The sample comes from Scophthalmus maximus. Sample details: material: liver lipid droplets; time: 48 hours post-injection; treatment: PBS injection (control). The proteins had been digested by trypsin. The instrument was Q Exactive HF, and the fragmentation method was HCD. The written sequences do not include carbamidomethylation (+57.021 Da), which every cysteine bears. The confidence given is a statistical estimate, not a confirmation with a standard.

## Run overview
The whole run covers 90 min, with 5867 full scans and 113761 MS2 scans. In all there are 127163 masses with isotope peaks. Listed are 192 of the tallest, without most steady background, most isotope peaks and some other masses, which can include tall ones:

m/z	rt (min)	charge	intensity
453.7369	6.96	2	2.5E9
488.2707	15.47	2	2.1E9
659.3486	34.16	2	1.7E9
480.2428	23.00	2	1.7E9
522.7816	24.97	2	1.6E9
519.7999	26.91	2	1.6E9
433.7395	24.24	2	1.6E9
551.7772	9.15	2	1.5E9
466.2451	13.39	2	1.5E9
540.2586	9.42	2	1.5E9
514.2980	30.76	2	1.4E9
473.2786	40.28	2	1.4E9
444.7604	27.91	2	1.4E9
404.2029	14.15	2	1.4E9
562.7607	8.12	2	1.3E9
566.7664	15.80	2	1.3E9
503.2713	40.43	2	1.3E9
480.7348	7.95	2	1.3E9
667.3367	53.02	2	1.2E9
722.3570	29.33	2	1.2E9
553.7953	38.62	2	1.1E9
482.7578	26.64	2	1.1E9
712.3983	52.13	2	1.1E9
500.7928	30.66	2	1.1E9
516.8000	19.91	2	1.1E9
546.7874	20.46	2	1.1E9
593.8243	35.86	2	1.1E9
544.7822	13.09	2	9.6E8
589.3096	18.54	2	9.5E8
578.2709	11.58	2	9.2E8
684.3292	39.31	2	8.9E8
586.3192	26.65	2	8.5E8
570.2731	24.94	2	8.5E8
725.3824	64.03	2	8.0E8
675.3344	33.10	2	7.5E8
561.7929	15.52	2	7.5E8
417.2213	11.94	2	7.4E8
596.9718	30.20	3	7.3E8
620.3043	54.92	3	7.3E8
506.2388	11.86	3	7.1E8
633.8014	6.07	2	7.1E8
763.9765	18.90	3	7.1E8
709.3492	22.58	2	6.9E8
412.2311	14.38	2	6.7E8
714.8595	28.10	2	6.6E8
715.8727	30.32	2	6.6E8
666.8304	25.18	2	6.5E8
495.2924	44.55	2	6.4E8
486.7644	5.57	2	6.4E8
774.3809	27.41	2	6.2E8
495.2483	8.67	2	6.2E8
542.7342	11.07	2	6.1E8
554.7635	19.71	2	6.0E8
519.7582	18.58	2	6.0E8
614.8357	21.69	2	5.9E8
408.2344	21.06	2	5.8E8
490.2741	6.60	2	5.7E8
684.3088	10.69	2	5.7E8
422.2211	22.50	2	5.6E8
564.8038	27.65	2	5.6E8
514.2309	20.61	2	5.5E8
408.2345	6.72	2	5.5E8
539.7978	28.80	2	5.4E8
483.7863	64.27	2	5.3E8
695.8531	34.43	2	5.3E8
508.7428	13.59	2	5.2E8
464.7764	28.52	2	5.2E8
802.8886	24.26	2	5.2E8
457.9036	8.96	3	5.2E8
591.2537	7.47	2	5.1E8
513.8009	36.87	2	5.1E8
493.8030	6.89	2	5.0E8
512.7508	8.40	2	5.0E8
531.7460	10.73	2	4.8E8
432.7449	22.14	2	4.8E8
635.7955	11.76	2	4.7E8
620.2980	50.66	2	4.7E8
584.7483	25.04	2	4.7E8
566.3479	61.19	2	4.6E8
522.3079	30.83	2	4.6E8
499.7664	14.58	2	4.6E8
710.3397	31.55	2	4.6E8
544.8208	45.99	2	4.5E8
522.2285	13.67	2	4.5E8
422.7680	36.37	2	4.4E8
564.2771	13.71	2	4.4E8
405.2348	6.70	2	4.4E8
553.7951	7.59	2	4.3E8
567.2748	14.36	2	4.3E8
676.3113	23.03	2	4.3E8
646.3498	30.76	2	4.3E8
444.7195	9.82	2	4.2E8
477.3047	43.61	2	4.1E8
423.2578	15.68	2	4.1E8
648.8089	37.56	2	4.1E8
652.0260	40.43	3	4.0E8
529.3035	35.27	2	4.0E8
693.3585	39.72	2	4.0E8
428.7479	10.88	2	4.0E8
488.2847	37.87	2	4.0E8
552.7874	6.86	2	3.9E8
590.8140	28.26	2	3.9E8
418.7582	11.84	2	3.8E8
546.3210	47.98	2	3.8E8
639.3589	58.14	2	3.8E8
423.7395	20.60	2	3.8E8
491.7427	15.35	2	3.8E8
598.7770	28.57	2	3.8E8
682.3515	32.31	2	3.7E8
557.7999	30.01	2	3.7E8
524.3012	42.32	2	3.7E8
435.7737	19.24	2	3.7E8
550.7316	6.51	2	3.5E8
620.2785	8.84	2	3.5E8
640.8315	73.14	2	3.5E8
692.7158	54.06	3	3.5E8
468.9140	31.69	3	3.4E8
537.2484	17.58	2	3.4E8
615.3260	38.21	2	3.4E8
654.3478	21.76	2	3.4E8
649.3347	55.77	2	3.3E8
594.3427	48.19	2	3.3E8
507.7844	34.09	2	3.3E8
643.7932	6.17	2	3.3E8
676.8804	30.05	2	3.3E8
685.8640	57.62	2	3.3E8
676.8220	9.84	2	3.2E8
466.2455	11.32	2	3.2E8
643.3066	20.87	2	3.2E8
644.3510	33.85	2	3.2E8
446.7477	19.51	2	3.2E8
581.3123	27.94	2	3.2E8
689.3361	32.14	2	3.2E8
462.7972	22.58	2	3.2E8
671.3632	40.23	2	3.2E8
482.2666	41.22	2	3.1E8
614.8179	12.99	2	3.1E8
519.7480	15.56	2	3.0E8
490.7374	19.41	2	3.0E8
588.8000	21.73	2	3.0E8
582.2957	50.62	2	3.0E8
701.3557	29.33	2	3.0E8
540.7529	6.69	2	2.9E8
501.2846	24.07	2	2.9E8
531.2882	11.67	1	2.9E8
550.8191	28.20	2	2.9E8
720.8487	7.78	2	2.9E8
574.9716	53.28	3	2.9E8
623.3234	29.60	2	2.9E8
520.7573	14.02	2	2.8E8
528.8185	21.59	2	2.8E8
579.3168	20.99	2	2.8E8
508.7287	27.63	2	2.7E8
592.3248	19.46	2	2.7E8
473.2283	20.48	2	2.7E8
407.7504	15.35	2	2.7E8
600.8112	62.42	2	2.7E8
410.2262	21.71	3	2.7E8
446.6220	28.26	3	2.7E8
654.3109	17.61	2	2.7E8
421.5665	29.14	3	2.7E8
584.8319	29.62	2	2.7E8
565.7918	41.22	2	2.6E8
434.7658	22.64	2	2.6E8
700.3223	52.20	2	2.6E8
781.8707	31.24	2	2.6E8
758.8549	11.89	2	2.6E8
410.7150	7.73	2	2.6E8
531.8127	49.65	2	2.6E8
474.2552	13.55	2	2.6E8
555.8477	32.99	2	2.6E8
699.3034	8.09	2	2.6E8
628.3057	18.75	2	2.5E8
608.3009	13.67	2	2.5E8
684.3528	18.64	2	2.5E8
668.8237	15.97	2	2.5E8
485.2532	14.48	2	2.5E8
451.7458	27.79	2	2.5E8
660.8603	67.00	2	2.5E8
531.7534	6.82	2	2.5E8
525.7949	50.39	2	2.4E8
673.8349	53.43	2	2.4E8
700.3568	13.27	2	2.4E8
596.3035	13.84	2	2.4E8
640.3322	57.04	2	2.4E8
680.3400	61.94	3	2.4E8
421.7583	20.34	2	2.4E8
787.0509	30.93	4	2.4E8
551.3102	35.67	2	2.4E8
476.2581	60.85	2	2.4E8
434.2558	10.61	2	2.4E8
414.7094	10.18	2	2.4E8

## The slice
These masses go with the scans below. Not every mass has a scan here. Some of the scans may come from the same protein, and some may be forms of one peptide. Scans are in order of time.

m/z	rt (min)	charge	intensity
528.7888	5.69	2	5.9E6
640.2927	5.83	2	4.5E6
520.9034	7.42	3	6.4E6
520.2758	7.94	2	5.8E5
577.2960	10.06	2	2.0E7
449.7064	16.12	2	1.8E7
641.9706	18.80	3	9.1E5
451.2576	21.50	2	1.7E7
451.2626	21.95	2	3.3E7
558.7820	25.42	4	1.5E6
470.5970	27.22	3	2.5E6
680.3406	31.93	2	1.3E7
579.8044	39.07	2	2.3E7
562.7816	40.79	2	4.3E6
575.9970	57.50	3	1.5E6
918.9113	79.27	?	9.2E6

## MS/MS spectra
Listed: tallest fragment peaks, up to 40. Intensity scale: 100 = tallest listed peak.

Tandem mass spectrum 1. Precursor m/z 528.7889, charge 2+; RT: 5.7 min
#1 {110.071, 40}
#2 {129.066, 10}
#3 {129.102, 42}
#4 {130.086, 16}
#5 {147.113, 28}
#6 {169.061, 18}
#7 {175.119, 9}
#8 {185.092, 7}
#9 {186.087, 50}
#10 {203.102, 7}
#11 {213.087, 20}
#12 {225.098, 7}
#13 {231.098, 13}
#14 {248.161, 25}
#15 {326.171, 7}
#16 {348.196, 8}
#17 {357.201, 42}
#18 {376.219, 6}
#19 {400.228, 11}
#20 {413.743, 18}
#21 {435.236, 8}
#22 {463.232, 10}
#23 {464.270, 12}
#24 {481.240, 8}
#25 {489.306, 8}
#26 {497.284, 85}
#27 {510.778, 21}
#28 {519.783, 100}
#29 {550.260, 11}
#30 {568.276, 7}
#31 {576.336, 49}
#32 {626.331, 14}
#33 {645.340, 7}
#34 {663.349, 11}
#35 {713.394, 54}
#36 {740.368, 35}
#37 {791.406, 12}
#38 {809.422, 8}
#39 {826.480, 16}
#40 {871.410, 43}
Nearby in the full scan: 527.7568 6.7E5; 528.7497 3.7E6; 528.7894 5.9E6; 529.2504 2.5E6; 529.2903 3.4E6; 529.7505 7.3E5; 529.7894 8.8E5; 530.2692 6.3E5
Assignment: ETIHSIQTK (0.99)
Marked peaks: imm(H) at 110.071; y1-H2O+ at 129.102; y1-NH3+ at 130.086; y1+ at 147.113; a2+ at 203.102; b2-H2O+ at 213.087; internal HS at 225.098; b2+ at 231.098; y2+ at 248.161; b3-H2O+ at 326.171; y6-H2O++ at 348.196; y6++ at 357.201; y3+ at 376.219; y7++ at 413.743; b4-H2O+ at 463.232; y8++ at 464.270; b4+ at 481.240; y4+ at 489.306; prec-H2O++ at 519.783; b5-H2O+ at 550.260; b5+ at 568.276; y5+ at 576.336; b6-H2O+ at 663.349; y6+ at 713.394; b7-H2O+ at 791.406; b7+ at 809.422; y7+ at 826.480

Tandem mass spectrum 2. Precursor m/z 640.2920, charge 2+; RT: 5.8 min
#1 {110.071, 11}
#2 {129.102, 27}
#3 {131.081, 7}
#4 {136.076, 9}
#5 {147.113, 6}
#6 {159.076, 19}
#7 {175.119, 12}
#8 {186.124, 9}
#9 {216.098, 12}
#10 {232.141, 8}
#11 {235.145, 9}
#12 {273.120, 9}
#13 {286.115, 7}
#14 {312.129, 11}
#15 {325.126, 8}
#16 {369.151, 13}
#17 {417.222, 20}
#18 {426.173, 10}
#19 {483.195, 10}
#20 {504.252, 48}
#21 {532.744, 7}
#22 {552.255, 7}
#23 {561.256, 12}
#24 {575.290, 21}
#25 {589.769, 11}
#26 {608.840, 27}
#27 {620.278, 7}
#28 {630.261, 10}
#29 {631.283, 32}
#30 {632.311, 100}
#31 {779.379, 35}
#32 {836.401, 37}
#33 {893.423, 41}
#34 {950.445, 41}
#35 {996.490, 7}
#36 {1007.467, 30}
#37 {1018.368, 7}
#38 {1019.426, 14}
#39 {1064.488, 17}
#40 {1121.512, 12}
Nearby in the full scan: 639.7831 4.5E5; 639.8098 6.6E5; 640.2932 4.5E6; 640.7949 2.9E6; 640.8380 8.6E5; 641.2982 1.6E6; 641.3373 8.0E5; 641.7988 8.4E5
Assignment: TGGGGGGGFGASGGAGR (0.99)
Marked peaks: a2+ at 131.081; b2+ at 159.076; y1+ at 175.119; b3+ at 216.098; y2+ at 232.141; b4+ at 273.120; b5-H2O+ at 312.129; b6-H2O+ at 369.151; y5+ at 417.222; b7-H2O+ at 426.173; b8-H2O+ at 483.195; y6+ at 504.252; y14++ at 532.744; y15-H2O++ at 552.255; y15++ at 561.256; y7+ at 575.290; y16++ at 589.769; b9-H2O+ at 630.261; prec-H2O++ at 631.283; y8+ at 632.311; y9+ at 779.379; y10+ at 836.401; y11+ at 893.423; y12+ at 950.445; y13+ at 1007.467; y14+ at 1064.488; y15+ at 1121.512

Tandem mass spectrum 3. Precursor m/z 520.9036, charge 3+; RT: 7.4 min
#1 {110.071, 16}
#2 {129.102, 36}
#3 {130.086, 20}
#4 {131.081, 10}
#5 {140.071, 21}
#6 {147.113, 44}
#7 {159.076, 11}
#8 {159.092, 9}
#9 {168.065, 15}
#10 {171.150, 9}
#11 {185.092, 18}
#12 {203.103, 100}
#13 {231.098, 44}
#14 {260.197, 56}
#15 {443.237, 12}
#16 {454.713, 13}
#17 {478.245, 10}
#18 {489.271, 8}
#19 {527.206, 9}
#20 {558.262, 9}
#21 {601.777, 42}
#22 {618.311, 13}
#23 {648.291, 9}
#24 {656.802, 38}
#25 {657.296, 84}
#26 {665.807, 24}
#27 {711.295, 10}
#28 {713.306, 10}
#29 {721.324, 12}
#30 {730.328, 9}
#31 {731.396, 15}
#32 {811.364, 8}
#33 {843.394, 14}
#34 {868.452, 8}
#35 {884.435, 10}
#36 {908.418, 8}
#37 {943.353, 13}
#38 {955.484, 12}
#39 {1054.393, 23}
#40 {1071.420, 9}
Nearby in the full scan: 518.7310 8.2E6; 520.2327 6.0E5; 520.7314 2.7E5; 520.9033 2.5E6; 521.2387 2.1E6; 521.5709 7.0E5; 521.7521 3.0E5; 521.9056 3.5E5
Assignment: TEQSCSHLENDLK (0.99)
Marked peaks: imm(H) at 110.071; y1-H2O+ at 129.102; y1-NH3+ at 130.086; y1+ at 147.113; a2+ at 203.103; b2+ at 231.098; y2+ at 260.197; y8++ at 478.245; y4+ at 489.271; y9++ at 558.262; y10++ at 601.777; y5+ at 618.311; y11-H2O++ at 656.802; y11-NH3++ at 657.296; y11++ at 665.807; y12-H2O++ at 721.324; y12++ at 730.328; y6+ at 731.396; y7+ at 868.452; y8+ at 955.484

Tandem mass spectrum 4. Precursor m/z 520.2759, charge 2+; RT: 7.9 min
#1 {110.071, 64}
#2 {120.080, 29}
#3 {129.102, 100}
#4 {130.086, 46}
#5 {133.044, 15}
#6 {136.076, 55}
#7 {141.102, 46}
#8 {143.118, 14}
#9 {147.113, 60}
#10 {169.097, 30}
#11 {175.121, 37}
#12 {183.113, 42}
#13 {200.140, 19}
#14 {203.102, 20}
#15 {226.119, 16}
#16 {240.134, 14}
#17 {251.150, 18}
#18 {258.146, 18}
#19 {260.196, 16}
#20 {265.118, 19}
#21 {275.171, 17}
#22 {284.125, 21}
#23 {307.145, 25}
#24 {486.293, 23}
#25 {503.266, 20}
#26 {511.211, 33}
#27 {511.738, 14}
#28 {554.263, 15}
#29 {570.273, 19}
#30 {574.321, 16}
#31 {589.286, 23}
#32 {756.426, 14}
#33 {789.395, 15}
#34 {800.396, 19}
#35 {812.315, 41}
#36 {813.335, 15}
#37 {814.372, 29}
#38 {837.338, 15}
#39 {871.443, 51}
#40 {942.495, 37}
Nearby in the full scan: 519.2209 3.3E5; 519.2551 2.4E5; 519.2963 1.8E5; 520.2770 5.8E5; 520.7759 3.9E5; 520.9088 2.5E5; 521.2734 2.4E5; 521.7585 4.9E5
Assignment: PADAAQPEIK (0.99)
Marked peaks: y1-H2O+ at 129.102; y1-NH3+ at 130.086; a2+ at 141.102; y1+ at 147.113; b2+ at 169.097; y2+ at 260.196; b3+ at 284.125; y4+ at 486.293; b6+ at 554.263; y7+ at 756.426; y8+ at 871.443; y9+ at 942.495

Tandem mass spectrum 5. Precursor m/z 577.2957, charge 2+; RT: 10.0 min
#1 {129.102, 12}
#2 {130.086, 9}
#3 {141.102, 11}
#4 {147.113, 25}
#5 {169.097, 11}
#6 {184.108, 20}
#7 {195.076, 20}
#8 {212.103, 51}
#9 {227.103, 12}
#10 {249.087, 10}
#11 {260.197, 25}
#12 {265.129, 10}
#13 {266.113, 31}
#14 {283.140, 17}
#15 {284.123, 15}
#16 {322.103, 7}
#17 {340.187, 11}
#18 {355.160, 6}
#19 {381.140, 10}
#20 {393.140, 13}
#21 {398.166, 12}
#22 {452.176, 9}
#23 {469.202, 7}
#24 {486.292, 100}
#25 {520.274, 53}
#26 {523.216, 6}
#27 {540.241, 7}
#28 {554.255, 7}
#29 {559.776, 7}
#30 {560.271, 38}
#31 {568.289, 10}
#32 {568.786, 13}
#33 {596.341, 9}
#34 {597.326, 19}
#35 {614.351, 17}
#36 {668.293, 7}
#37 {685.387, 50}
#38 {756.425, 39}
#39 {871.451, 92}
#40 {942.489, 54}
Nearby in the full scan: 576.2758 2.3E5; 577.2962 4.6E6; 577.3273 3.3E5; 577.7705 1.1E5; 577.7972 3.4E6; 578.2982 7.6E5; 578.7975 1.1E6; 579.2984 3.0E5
Relative to scan 4, the neutral mass is about 114.04 Da heavier. Shared peaks include scan 4's y1+, y2+, y4+, y7+, y8+ and y9+. Moved by the same mass: that scan's b2+ to 283.140 (b3+ here), b3+ to 398.166 (b4+ here), b6+ to 668.293 (b7+ here).
Assignment: NPADAAQPEIK (0.99)
Marked peaks: y1-H2O+ at 129.102; y1-NH3+ at 130.086; internal PA-CO at 141.102; y1+ at 147.113; internal PA at 169.097; a2+ at 184.108; b2-NH3+ at 195.076; b2+ at 212.103; internal PE at 227.103; y2+ at 260.197; b3-H2O+ at 265.129; b3-NH3+ at 266.113; b3+ at 283.140; internal PAD at 284.123; internal PEI at 340.187; internal QPE at 355.160; b4-NH3+ at 381.140; b4+ at 398.166; b5-NH3+ at 452.176; b5+ at 469.202; y4+ at 486.292; y10++ at 520.274; b6-NH3+ at 523.216; b6+ at 540.241; internal PADAAQ at 554.255; prec-H2O++ at 568.289; prec-NH3++ at 568.786; y5-H2O+ at 596.341; y5-NH3+ at 597.326; y5+ at 614.351; b7+ at 668.293; y6+ at 685.387; y7+ at 756.425; y8+ at 871.451; y9+ at 942.489

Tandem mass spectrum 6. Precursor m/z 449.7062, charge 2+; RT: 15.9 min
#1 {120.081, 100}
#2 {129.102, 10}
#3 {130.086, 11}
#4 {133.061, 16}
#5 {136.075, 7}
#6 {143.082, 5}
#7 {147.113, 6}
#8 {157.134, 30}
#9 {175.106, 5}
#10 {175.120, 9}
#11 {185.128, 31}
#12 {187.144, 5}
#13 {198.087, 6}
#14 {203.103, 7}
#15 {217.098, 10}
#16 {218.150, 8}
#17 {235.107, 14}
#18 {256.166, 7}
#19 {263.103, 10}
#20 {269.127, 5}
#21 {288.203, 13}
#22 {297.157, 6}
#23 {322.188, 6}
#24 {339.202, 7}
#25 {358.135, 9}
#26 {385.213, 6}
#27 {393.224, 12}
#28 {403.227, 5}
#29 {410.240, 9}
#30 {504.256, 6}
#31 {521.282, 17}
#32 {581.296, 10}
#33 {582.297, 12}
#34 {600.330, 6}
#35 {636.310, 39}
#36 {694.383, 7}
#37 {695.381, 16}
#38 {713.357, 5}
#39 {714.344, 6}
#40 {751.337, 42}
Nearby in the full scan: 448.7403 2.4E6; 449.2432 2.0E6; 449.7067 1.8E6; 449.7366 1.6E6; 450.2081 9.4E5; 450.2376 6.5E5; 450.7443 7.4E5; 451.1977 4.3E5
Assignment: FDDQAFR (0.99)
Marked peaks: imm(F) at 120.081; y1+ at 175.120; a2+ at 235.107; b2+ at 263.103; y2+ at 322.188; y3+ at 393.224; y4-NH3+ at 504.256; y4+ at 521.282; y5+ at 636.310; y6+ at 751.337

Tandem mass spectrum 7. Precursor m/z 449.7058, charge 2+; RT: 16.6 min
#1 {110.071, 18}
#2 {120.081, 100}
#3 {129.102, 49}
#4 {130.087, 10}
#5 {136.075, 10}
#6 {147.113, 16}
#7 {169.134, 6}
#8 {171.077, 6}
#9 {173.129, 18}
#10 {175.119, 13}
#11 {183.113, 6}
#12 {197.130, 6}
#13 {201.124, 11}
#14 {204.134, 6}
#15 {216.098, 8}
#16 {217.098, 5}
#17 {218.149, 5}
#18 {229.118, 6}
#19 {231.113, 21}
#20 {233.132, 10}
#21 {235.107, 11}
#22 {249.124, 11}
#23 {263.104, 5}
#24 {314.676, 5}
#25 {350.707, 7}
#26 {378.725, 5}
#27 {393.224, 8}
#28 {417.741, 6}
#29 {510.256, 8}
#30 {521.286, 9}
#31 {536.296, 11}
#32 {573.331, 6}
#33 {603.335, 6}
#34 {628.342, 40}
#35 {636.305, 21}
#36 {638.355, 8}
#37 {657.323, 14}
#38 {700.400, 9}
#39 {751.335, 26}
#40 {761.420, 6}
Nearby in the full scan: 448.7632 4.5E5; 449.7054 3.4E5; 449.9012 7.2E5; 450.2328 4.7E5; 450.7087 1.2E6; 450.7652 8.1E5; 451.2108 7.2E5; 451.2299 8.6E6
Same precursor as scan 6. The peaks in common include scan 6's b2+, y1+, y3+, y4+, y5+ and y6+.
Assignment: FDDQAFR (0.99)
Marked peaks: imm(F) at 120.081; y1+ at 175.119; a2+ at 235.107; b2+ at 263.104; y3+ at 393.224; y4+ at 521.286; y5+ at 636.305; y6+ at 751.335

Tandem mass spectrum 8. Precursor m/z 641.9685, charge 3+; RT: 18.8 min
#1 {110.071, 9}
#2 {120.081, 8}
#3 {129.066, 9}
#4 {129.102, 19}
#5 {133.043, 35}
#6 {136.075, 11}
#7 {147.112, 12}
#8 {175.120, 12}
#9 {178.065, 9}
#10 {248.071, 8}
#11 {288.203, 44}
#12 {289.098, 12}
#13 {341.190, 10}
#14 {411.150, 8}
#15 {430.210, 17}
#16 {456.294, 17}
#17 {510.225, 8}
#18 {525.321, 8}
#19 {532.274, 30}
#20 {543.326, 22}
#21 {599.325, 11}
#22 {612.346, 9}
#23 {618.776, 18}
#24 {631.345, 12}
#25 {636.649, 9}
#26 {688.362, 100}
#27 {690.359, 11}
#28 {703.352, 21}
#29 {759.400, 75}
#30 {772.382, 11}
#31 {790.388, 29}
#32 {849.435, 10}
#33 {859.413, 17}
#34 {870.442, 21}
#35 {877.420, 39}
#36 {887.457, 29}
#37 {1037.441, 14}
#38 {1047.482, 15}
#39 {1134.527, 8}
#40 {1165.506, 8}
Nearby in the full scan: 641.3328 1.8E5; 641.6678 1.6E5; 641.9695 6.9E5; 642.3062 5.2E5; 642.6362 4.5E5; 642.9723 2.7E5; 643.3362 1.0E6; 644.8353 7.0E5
Assignment: RVSLSCSSCQAGVEDLR (0.90)
Marked peaks: b2-NH3++ at 120.081; internal AG at 129.066; imm(C(cam)) at 133.043; y1+ at 175.120; internal SC at 248.071; y2+ at 288.203; internal CQ at 289.098; b8-H2O++ at 430.210; b4+ at 456.294; b9-H2O++ at 510.225; b5-H2O+ at 525.321; y4+ at 532.274; b5+ at 543.326; b11++ at 618.776; y5+ at 631.345; y6+ at 688.362; b6+ at 703.352; y7+ at 759.400; b7-H2O+ at 772.382; b7+ at 790.388; b8-H2O+ at 859.413; y8-NH3+ at 870.442; b8+ at 877.420; y8+ at 887.457; b9+ at 1037.441; y9+ at 1047.482; y10+ at 1134.527; b10+ at 1165.506

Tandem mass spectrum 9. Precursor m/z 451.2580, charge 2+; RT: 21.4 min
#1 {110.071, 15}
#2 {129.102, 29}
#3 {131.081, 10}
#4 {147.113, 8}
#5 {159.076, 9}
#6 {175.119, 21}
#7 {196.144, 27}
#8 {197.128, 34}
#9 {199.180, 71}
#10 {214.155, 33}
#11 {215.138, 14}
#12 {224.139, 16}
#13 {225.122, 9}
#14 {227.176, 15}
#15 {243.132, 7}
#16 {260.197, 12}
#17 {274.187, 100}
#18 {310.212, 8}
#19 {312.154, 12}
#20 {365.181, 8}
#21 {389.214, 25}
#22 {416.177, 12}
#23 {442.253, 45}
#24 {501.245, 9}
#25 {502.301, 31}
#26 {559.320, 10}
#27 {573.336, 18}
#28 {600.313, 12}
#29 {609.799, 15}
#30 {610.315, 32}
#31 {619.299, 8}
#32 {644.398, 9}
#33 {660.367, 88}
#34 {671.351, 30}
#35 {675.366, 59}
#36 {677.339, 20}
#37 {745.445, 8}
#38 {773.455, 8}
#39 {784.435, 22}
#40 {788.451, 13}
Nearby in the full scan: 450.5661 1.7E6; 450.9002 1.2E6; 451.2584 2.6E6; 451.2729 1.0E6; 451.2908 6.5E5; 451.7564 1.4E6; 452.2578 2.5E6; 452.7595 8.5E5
Assignment: QLSALDVR (0.99)
Marked peaks: internal SA-CO at 131.081; internal SA at 159.076; y1+ at 175.119; a2+ at 214.155; b2-H2O+ at 224.139; b2-NH3+ at 225.122; y2+ at 274.187; b3-NH3+ at 312.154; y3+ at 389.214; prec-H2O++ at 442.253; y4+ at 502.301; y5+ at 573.336; b6-H2O+ at 610.315; y6+ at 660.367; y7+ at 773.455
Apparently also in the isolation window: IEEGHLAVYYR/3 at m/z 450.57, with b2+ at 243.132; y3+ at 501.245; y4+ at 600.313; y5+ at 671.351; y6+ at 784.435

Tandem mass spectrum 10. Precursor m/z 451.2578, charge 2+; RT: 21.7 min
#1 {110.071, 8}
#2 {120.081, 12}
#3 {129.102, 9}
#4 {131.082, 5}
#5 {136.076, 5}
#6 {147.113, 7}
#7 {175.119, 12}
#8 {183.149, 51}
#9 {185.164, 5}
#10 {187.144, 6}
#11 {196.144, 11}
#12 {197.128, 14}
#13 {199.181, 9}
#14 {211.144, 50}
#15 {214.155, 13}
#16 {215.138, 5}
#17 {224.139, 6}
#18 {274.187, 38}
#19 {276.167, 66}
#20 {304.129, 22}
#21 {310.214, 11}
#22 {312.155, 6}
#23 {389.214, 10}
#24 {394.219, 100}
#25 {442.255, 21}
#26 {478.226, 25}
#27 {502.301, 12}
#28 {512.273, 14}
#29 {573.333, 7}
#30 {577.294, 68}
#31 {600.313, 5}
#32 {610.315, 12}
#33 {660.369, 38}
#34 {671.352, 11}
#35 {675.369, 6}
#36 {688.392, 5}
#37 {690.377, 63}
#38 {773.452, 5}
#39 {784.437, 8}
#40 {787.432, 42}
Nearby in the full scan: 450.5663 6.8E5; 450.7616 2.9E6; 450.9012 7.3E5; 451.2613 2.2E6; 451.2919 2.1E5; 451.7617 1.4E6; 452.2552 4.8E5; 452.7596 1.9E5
Same precursor as scan 9 and at about the same time. The peaks in common include scan 9's y1+, y2+, y3+, y4+, y5+, y6+ and y7+.
Assignment: QLSALDVR (0.99)
Marked peaks: y1+ at 175.119; a2+ at 214.155; b2-H2O+ at 224.139; y2+ at 274.187; b3-NH3+ at 312.155; y3+ at 389.214; prec-H2O++ at 442.255; y4+ at 502.301; y5+ at 573.333; b6-H2O+ at 610.315; y6+ at 660.369; y7+ at 773.452
Apparently also in the isolation window: IPLVSDTR/2 at m/z 450.76, with b2+ at 211.144; y2+ at 276.167; y4+ at 478.226; y5+ at 577.294; y6+ at 690.377; y7+ at 787.432

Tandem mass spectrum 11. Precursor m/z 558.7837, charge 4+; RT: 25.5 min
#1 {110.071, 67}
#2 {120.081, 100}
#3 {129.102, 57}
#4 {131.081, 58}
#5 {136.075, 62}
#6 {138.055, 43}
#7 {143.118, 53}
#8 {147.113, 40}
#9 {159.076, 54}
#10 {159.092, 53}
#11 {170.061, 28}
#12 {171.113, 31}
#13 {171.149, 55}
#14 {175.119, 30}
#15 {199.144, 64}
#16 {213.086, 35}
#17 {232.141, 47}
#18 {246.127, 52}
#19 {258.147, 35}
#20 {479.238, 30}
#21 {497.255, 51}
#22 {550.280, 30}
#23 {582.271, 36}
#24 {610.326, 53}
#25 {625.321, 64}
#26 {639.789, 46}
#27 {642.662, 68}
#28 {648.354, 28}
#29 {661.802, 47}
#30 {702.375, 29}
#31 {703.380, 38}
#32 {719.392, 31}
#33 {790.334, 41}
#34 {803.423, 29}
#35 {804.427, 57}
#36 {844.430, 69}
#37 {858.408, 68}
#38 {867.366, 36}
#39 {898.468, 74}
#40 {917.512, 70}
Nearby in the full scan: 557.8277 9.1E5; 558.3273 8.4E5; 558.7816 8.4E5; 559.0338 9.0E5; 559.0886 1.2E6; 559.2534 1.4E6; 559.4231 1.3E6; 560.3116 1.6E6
Assignment: SAFPLRPSYSLYTGGHAHGGR isolated at M+1 (0.60)
Marked peaks: imm(H) at 110.071; imm(F) at 120.081; a2+ at 131.081; imm(Y) at 136.075; b2+ at 159.076; y1+ at 175.119; y2+ at 232.141; y5+ at 497.255; b11++ at 610.326; y18+++ at 642.662

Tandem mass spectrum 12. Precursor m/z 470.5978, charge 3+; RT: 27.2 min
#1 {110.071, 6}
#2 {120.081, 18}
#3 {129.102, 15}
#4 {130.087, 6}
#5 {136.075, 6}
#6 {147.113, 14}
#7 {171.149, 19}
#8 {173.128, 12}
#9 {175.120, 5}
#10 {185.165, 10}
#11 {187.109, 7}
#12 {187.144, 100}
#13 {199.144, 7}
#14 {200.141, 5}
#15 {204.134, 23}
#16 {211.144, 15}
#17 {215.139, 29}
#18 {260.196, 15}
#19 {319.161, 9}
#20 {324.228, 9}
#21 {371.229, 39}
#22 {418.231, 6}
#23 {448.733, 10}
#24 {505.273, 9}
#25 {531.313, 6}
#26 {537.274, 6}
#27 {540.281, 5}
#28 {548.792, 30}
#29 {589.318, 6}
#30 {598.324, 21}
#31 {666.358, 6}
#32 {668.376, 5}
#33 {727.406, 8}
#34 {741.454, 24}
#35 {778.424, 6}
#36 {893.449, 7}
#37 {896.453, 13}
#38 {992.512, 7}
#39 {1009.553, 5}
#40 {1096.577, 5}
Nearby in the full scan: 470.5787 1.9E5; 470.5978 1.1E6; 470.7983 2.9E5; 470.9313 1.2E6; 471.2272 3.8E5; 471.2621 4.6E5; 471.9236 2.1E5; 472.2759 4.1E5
Assignment: TLVSINNHLVN(+0.98)GK (0.99)
Marked peaks: imm(H) at 110.071; y1-H2O+ at 129.102; y1-NH3+ at 130.087; y1+ at 147.113; y2-NH3+ at 187.109; a2+ at 187.144; y2+ at 204.134; b2+ at 215.139; y3+ at 319.161; y4+ at 418.231; y8++ at 448.733; y9++ at 505.273; y5+ at 531.313; y10-NH3++ at 540.281; y10++ at 548.792; y11-H2O++ at 589.318; y11++ at 598.324; y6+ at 668.376; y8+ at 896.453; y9-NH3+ at 992.512; y9+ at 1009.553; y10+ at 1096.577

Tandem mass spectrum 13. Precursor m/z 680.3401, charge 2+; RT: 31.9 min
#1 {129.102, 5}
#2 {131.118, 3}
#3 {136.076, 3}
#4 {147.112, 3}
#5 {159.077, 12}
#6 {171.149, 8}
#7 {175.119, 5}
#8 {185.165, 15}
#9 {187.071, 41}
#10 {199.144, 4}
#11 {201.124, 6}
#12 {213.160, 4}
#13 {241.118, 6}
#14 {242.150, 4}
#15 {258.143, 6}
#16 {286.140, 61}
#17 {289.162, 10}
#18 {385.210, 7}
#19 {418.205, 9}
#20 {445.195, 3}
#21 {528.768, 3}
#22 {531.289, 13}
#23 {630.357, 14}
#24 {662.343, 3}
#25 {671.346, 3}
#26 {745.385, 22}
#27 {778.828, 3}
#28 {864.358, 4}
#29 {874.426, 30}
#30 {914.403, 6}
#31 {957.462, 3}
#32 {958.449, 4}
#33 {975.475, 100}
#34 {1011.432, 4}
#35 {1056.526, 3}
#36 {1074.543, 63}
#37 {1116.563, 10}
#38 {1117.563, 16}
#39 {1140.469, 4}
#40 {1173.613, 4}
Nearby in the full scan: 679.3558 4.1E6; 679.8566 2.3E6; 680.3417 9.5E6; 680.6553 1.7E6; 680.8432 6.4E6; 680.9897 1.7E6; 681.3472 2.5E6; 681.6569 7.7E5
Assignment: DAVVTEDVLENR (0.99)
Marked peaks: a2+ at 159.077; internal VV-CO at 171.149; y1+ at 175.119; internal VL-CO at 185.165; b2+ at 187.071; internal VV at 199.144; internal VT at 201.124; internal VL at 213.160; a3+ at 258.143; b3+ at 286.140; y2+ at 289.162; b4+ at 385.210; y3+ at 418.205; internal VTED at 445.195; y9-H2O++ at 528.768; y4+ at 531.289; y5+ at 630.357; y6+ at 745.385; y7+ at 874.426; y8-H2O+ at 957.462; y8-NH3+ at 958.449; y8+ at 975.475; y9-H2O+ at 1056.526; y9+ at 1074.543; y10+ at 1173.613

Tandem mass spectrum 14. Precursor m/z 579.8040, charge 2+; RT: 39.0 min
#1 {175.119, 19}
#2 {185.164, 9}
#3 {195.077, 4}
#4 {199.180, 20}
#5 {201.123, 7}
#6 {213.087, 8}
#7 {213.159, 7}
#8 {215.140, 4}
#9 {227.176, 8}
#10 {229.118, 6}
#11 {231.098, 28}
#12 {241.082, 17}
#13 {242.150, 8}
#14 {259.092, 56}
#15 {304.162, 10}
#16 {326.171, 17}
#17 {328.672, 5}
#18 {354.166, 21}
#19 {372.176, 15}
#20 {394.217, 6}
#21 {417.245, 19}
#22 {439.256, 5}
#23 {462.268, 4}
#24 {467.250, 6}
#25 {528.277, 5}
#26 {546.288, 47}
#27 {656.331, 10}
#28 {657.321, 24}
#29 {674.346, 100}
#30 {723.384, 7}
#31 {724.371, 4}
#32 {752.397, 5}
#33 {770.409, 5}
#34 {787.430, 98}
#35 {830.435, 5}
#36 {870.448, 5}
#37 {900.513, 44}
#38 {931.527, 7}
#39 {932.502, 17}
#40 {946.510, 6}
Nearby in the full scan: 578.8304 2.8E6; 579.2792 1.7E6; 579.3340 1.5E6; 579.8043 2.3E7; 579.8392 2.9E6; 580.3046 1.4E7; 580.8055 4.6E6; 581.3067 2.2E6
Assignment: EEILQELER (0.99)
Marked peaks: y1+ at 175.119; internal IL-CO at 199.180; internal IL at 227.176; a2+ at 231.098; b2-H2O+ at 241.082; internal LQ at 242.150; b2+ at 259.092; y2+ at 304.162; y5-H2O++ at 328.672; b3-H2O+ at 354.166; b3+ at 372.176; y6++ at 394.217; y3+ at 417.245; b4-H2O+ at 467.250; y4-H2O+ at 528.277; y4+ at 546.288; y5-H2O+ at 656.331; y5-NH3+ at 657.321; y5+ at 674.346; y6-NH3+ at 770.409; y6+ at 787.430; y7+ at 900.513

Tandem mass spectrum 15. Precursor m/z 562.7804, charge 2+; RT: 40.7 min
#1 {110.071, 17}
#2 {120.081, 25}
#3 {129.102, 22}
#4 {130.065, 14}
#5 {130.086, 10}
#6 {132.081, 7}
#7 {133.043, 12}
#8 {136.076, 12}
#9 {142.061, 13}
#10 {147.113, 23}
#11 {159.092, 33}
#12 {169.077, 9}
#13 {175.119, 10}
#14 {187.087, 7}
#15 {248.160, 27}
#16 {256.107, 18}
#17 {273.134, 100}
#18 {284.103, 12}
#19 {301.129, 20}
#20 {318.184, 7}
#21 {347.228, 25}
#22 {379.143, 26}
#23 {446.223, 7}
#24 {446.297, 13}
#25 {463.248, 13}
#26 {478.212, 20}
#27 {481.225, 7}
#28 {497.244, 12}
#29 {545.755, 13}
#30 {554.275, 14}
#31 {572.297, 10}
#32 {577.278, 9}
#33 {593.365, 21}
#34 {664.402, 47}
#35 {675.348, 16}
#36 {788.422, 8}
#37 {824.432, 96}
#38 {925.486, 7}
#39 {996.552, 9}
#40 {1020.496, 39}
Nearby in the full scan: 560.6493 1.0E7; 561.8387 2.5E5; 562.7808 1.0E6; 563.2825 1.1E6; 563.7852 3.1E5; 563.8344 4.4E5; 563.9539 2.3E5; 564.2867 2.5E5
Assignment: NWCAFVVTK (0.99)
Marked peaks: imm(F) at 120.081; y1-H2O+ at 129.102; y1-NH3+ at 130.086; imm(C(cam)) at 133.043; y1+ at 147.113; imm(W) at 159.092; y2+ at 248.160; a2+ at 273.134; b2-NH3+ at 284.103; b2+ at 301.129; internal AFV at 318.184; y3+ at 347.228; internal CAF at 379.143; y4+ at 446.297; internal CAFV at 478.212; y8-NH3++ at 497.244; y5+ at 593.365; y6+ at 664.402; y7+ at 824.432

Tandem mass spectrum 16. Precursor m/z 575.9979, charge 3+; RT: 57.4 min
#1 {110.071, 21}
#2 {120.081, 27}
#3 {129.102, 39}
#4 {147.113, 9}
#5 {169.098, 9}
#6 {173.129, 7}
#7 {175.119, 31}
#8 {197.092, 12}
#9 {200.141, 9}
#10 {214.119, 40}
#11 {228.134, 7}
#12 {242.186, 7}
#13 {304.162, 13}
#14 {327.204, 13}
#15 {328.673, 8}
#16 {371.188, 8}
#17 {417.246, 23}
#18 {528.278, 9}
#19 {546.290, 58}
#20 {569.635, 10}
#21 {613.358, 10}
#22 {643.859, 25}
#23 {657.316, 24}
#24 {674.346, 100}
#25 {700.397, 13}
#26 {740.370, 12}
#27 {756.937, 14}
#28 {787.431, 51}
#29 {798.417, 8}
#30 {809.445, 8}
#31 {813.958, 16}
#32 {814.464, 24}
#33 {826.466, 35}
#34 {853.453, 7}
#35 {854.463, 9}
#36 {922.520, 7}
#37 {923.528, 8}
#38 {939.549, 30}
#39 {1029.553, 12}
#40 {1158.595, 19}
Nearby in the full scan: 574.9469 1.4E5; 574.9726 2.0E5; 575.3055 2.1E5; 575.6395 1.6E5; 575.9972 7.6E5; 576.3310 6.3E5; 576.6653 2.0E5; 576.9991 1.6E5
Compared with scan 14, this peptide measures about 567.38 Da heavier. Shared peaks include that scan's y1+, y2+, y3+, y4+, y5+ and y6+. Moved by the same mass: scan 14's b2+ to 826.466 (b7+ here), b3+ to 939.549 (b8+ here).
Assignment: VNLLKEEILQELER (0.99)
Marked peaks: y1+ at 175.119; b2-NH3+ at 197.092; internal NL-CO at 200.141; b2+ at 214.119; internal NL at 228.134; internal LK at 242.186; y2+ at 304.162; b3+ at 327.204; y5-H2O++ at 328.673; y3+ at 417.246; y4-H2O+ at 528.278; y4+ at 546.290; y10++ at 643.859; y5-NH3+ at 657.316; y5+ at 674.346; y11++ at 700.397; y12++ at 756.937; y6+ at 787.431; b7-NH3+ at 809.445; y13++ at 813.958; y13++ iso1 at 814.464; b7+ at 826.466; b8-NH3+ at 922.520; b8-NH3+ iso1 at 923.528; b8+ at 939.549; y8+ at 1029.553; y9+ at 1158.595

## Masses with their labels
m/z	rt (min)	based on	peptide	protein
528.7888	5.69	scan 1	ETIHSIQTK	Putative EMILIN-1-like (A0A2U9BAV3)
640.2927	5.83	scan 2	TGGGGGGGFGASGGAGR	Putative EMILIN-1-like (A0A2U9BAV3)
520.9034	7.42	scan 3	TEQSCSHLENDLK	Putative EMILIN-1-like (A0A2U9BAV3)
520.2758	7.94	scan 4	PADAAQPEIK	Putative EMILIN-1-like (A0A2U9BAV3)
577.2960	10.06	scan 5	NPADAAQPEIK	Putative EMILIN-1-like (A0A2U9BAV3)
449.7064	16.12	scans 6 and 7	FDDQAFR	Putative EMILIN-1-like (A0A2U9BAV3)
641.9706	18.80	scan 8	RVSLSCSSCQAGVEDLR	Putative EMILIN-1-like (A0A2U9BAV3)
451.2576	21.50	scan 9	QLSALDVR	Putative EMILIN-1-like (A0A2U9BAV3)
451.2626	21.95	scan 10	QLSALDVR	Putative EMILIN-1-like (A0A2U9BAV3)
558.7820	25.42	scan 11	SAFPLRPSYSLYTGGHAHGGR isolated at M+1 (uncertain)	Putative EMILIN-1-like (A0A2U9BAV3), if the peptide is right
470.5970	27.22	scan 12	TLVSINNHLVN(+0.98)GK	Putative EMILIN-1-like (A0A2U9BAV3)
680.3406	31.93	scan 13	DAVVTEDVLENR	Putative EMILIN-1-like (A0A2U9BAV3)
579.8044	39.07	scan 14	EEILQELER	Putative EMILIN-1-like (A0A2U9BAV3)
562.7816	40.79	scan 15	NWCAFVVTK	Putative EMILIN-1-like (A0A2U9BAV3)
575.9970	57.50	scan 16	VNLLKEEILQELER	Putative EMILIN-1-like (A0A2U9BAV3)
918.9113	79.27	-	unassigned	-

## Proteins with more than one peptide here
- Scans 1, 2, 3, 4, 5, 6, 7, 8, 9, 10, 12, 13, 14, 15 and 16: 13 peptides of Putative EMILIN-1-like (SMAX5B_007981, A0A2U9BAV3). These scans cover residues 47-55, 220-239, 253-265, 283-313, 329-336, 406-434, 449-461 and 479-485 of its 1159 residues. Scan 11 may belong here too.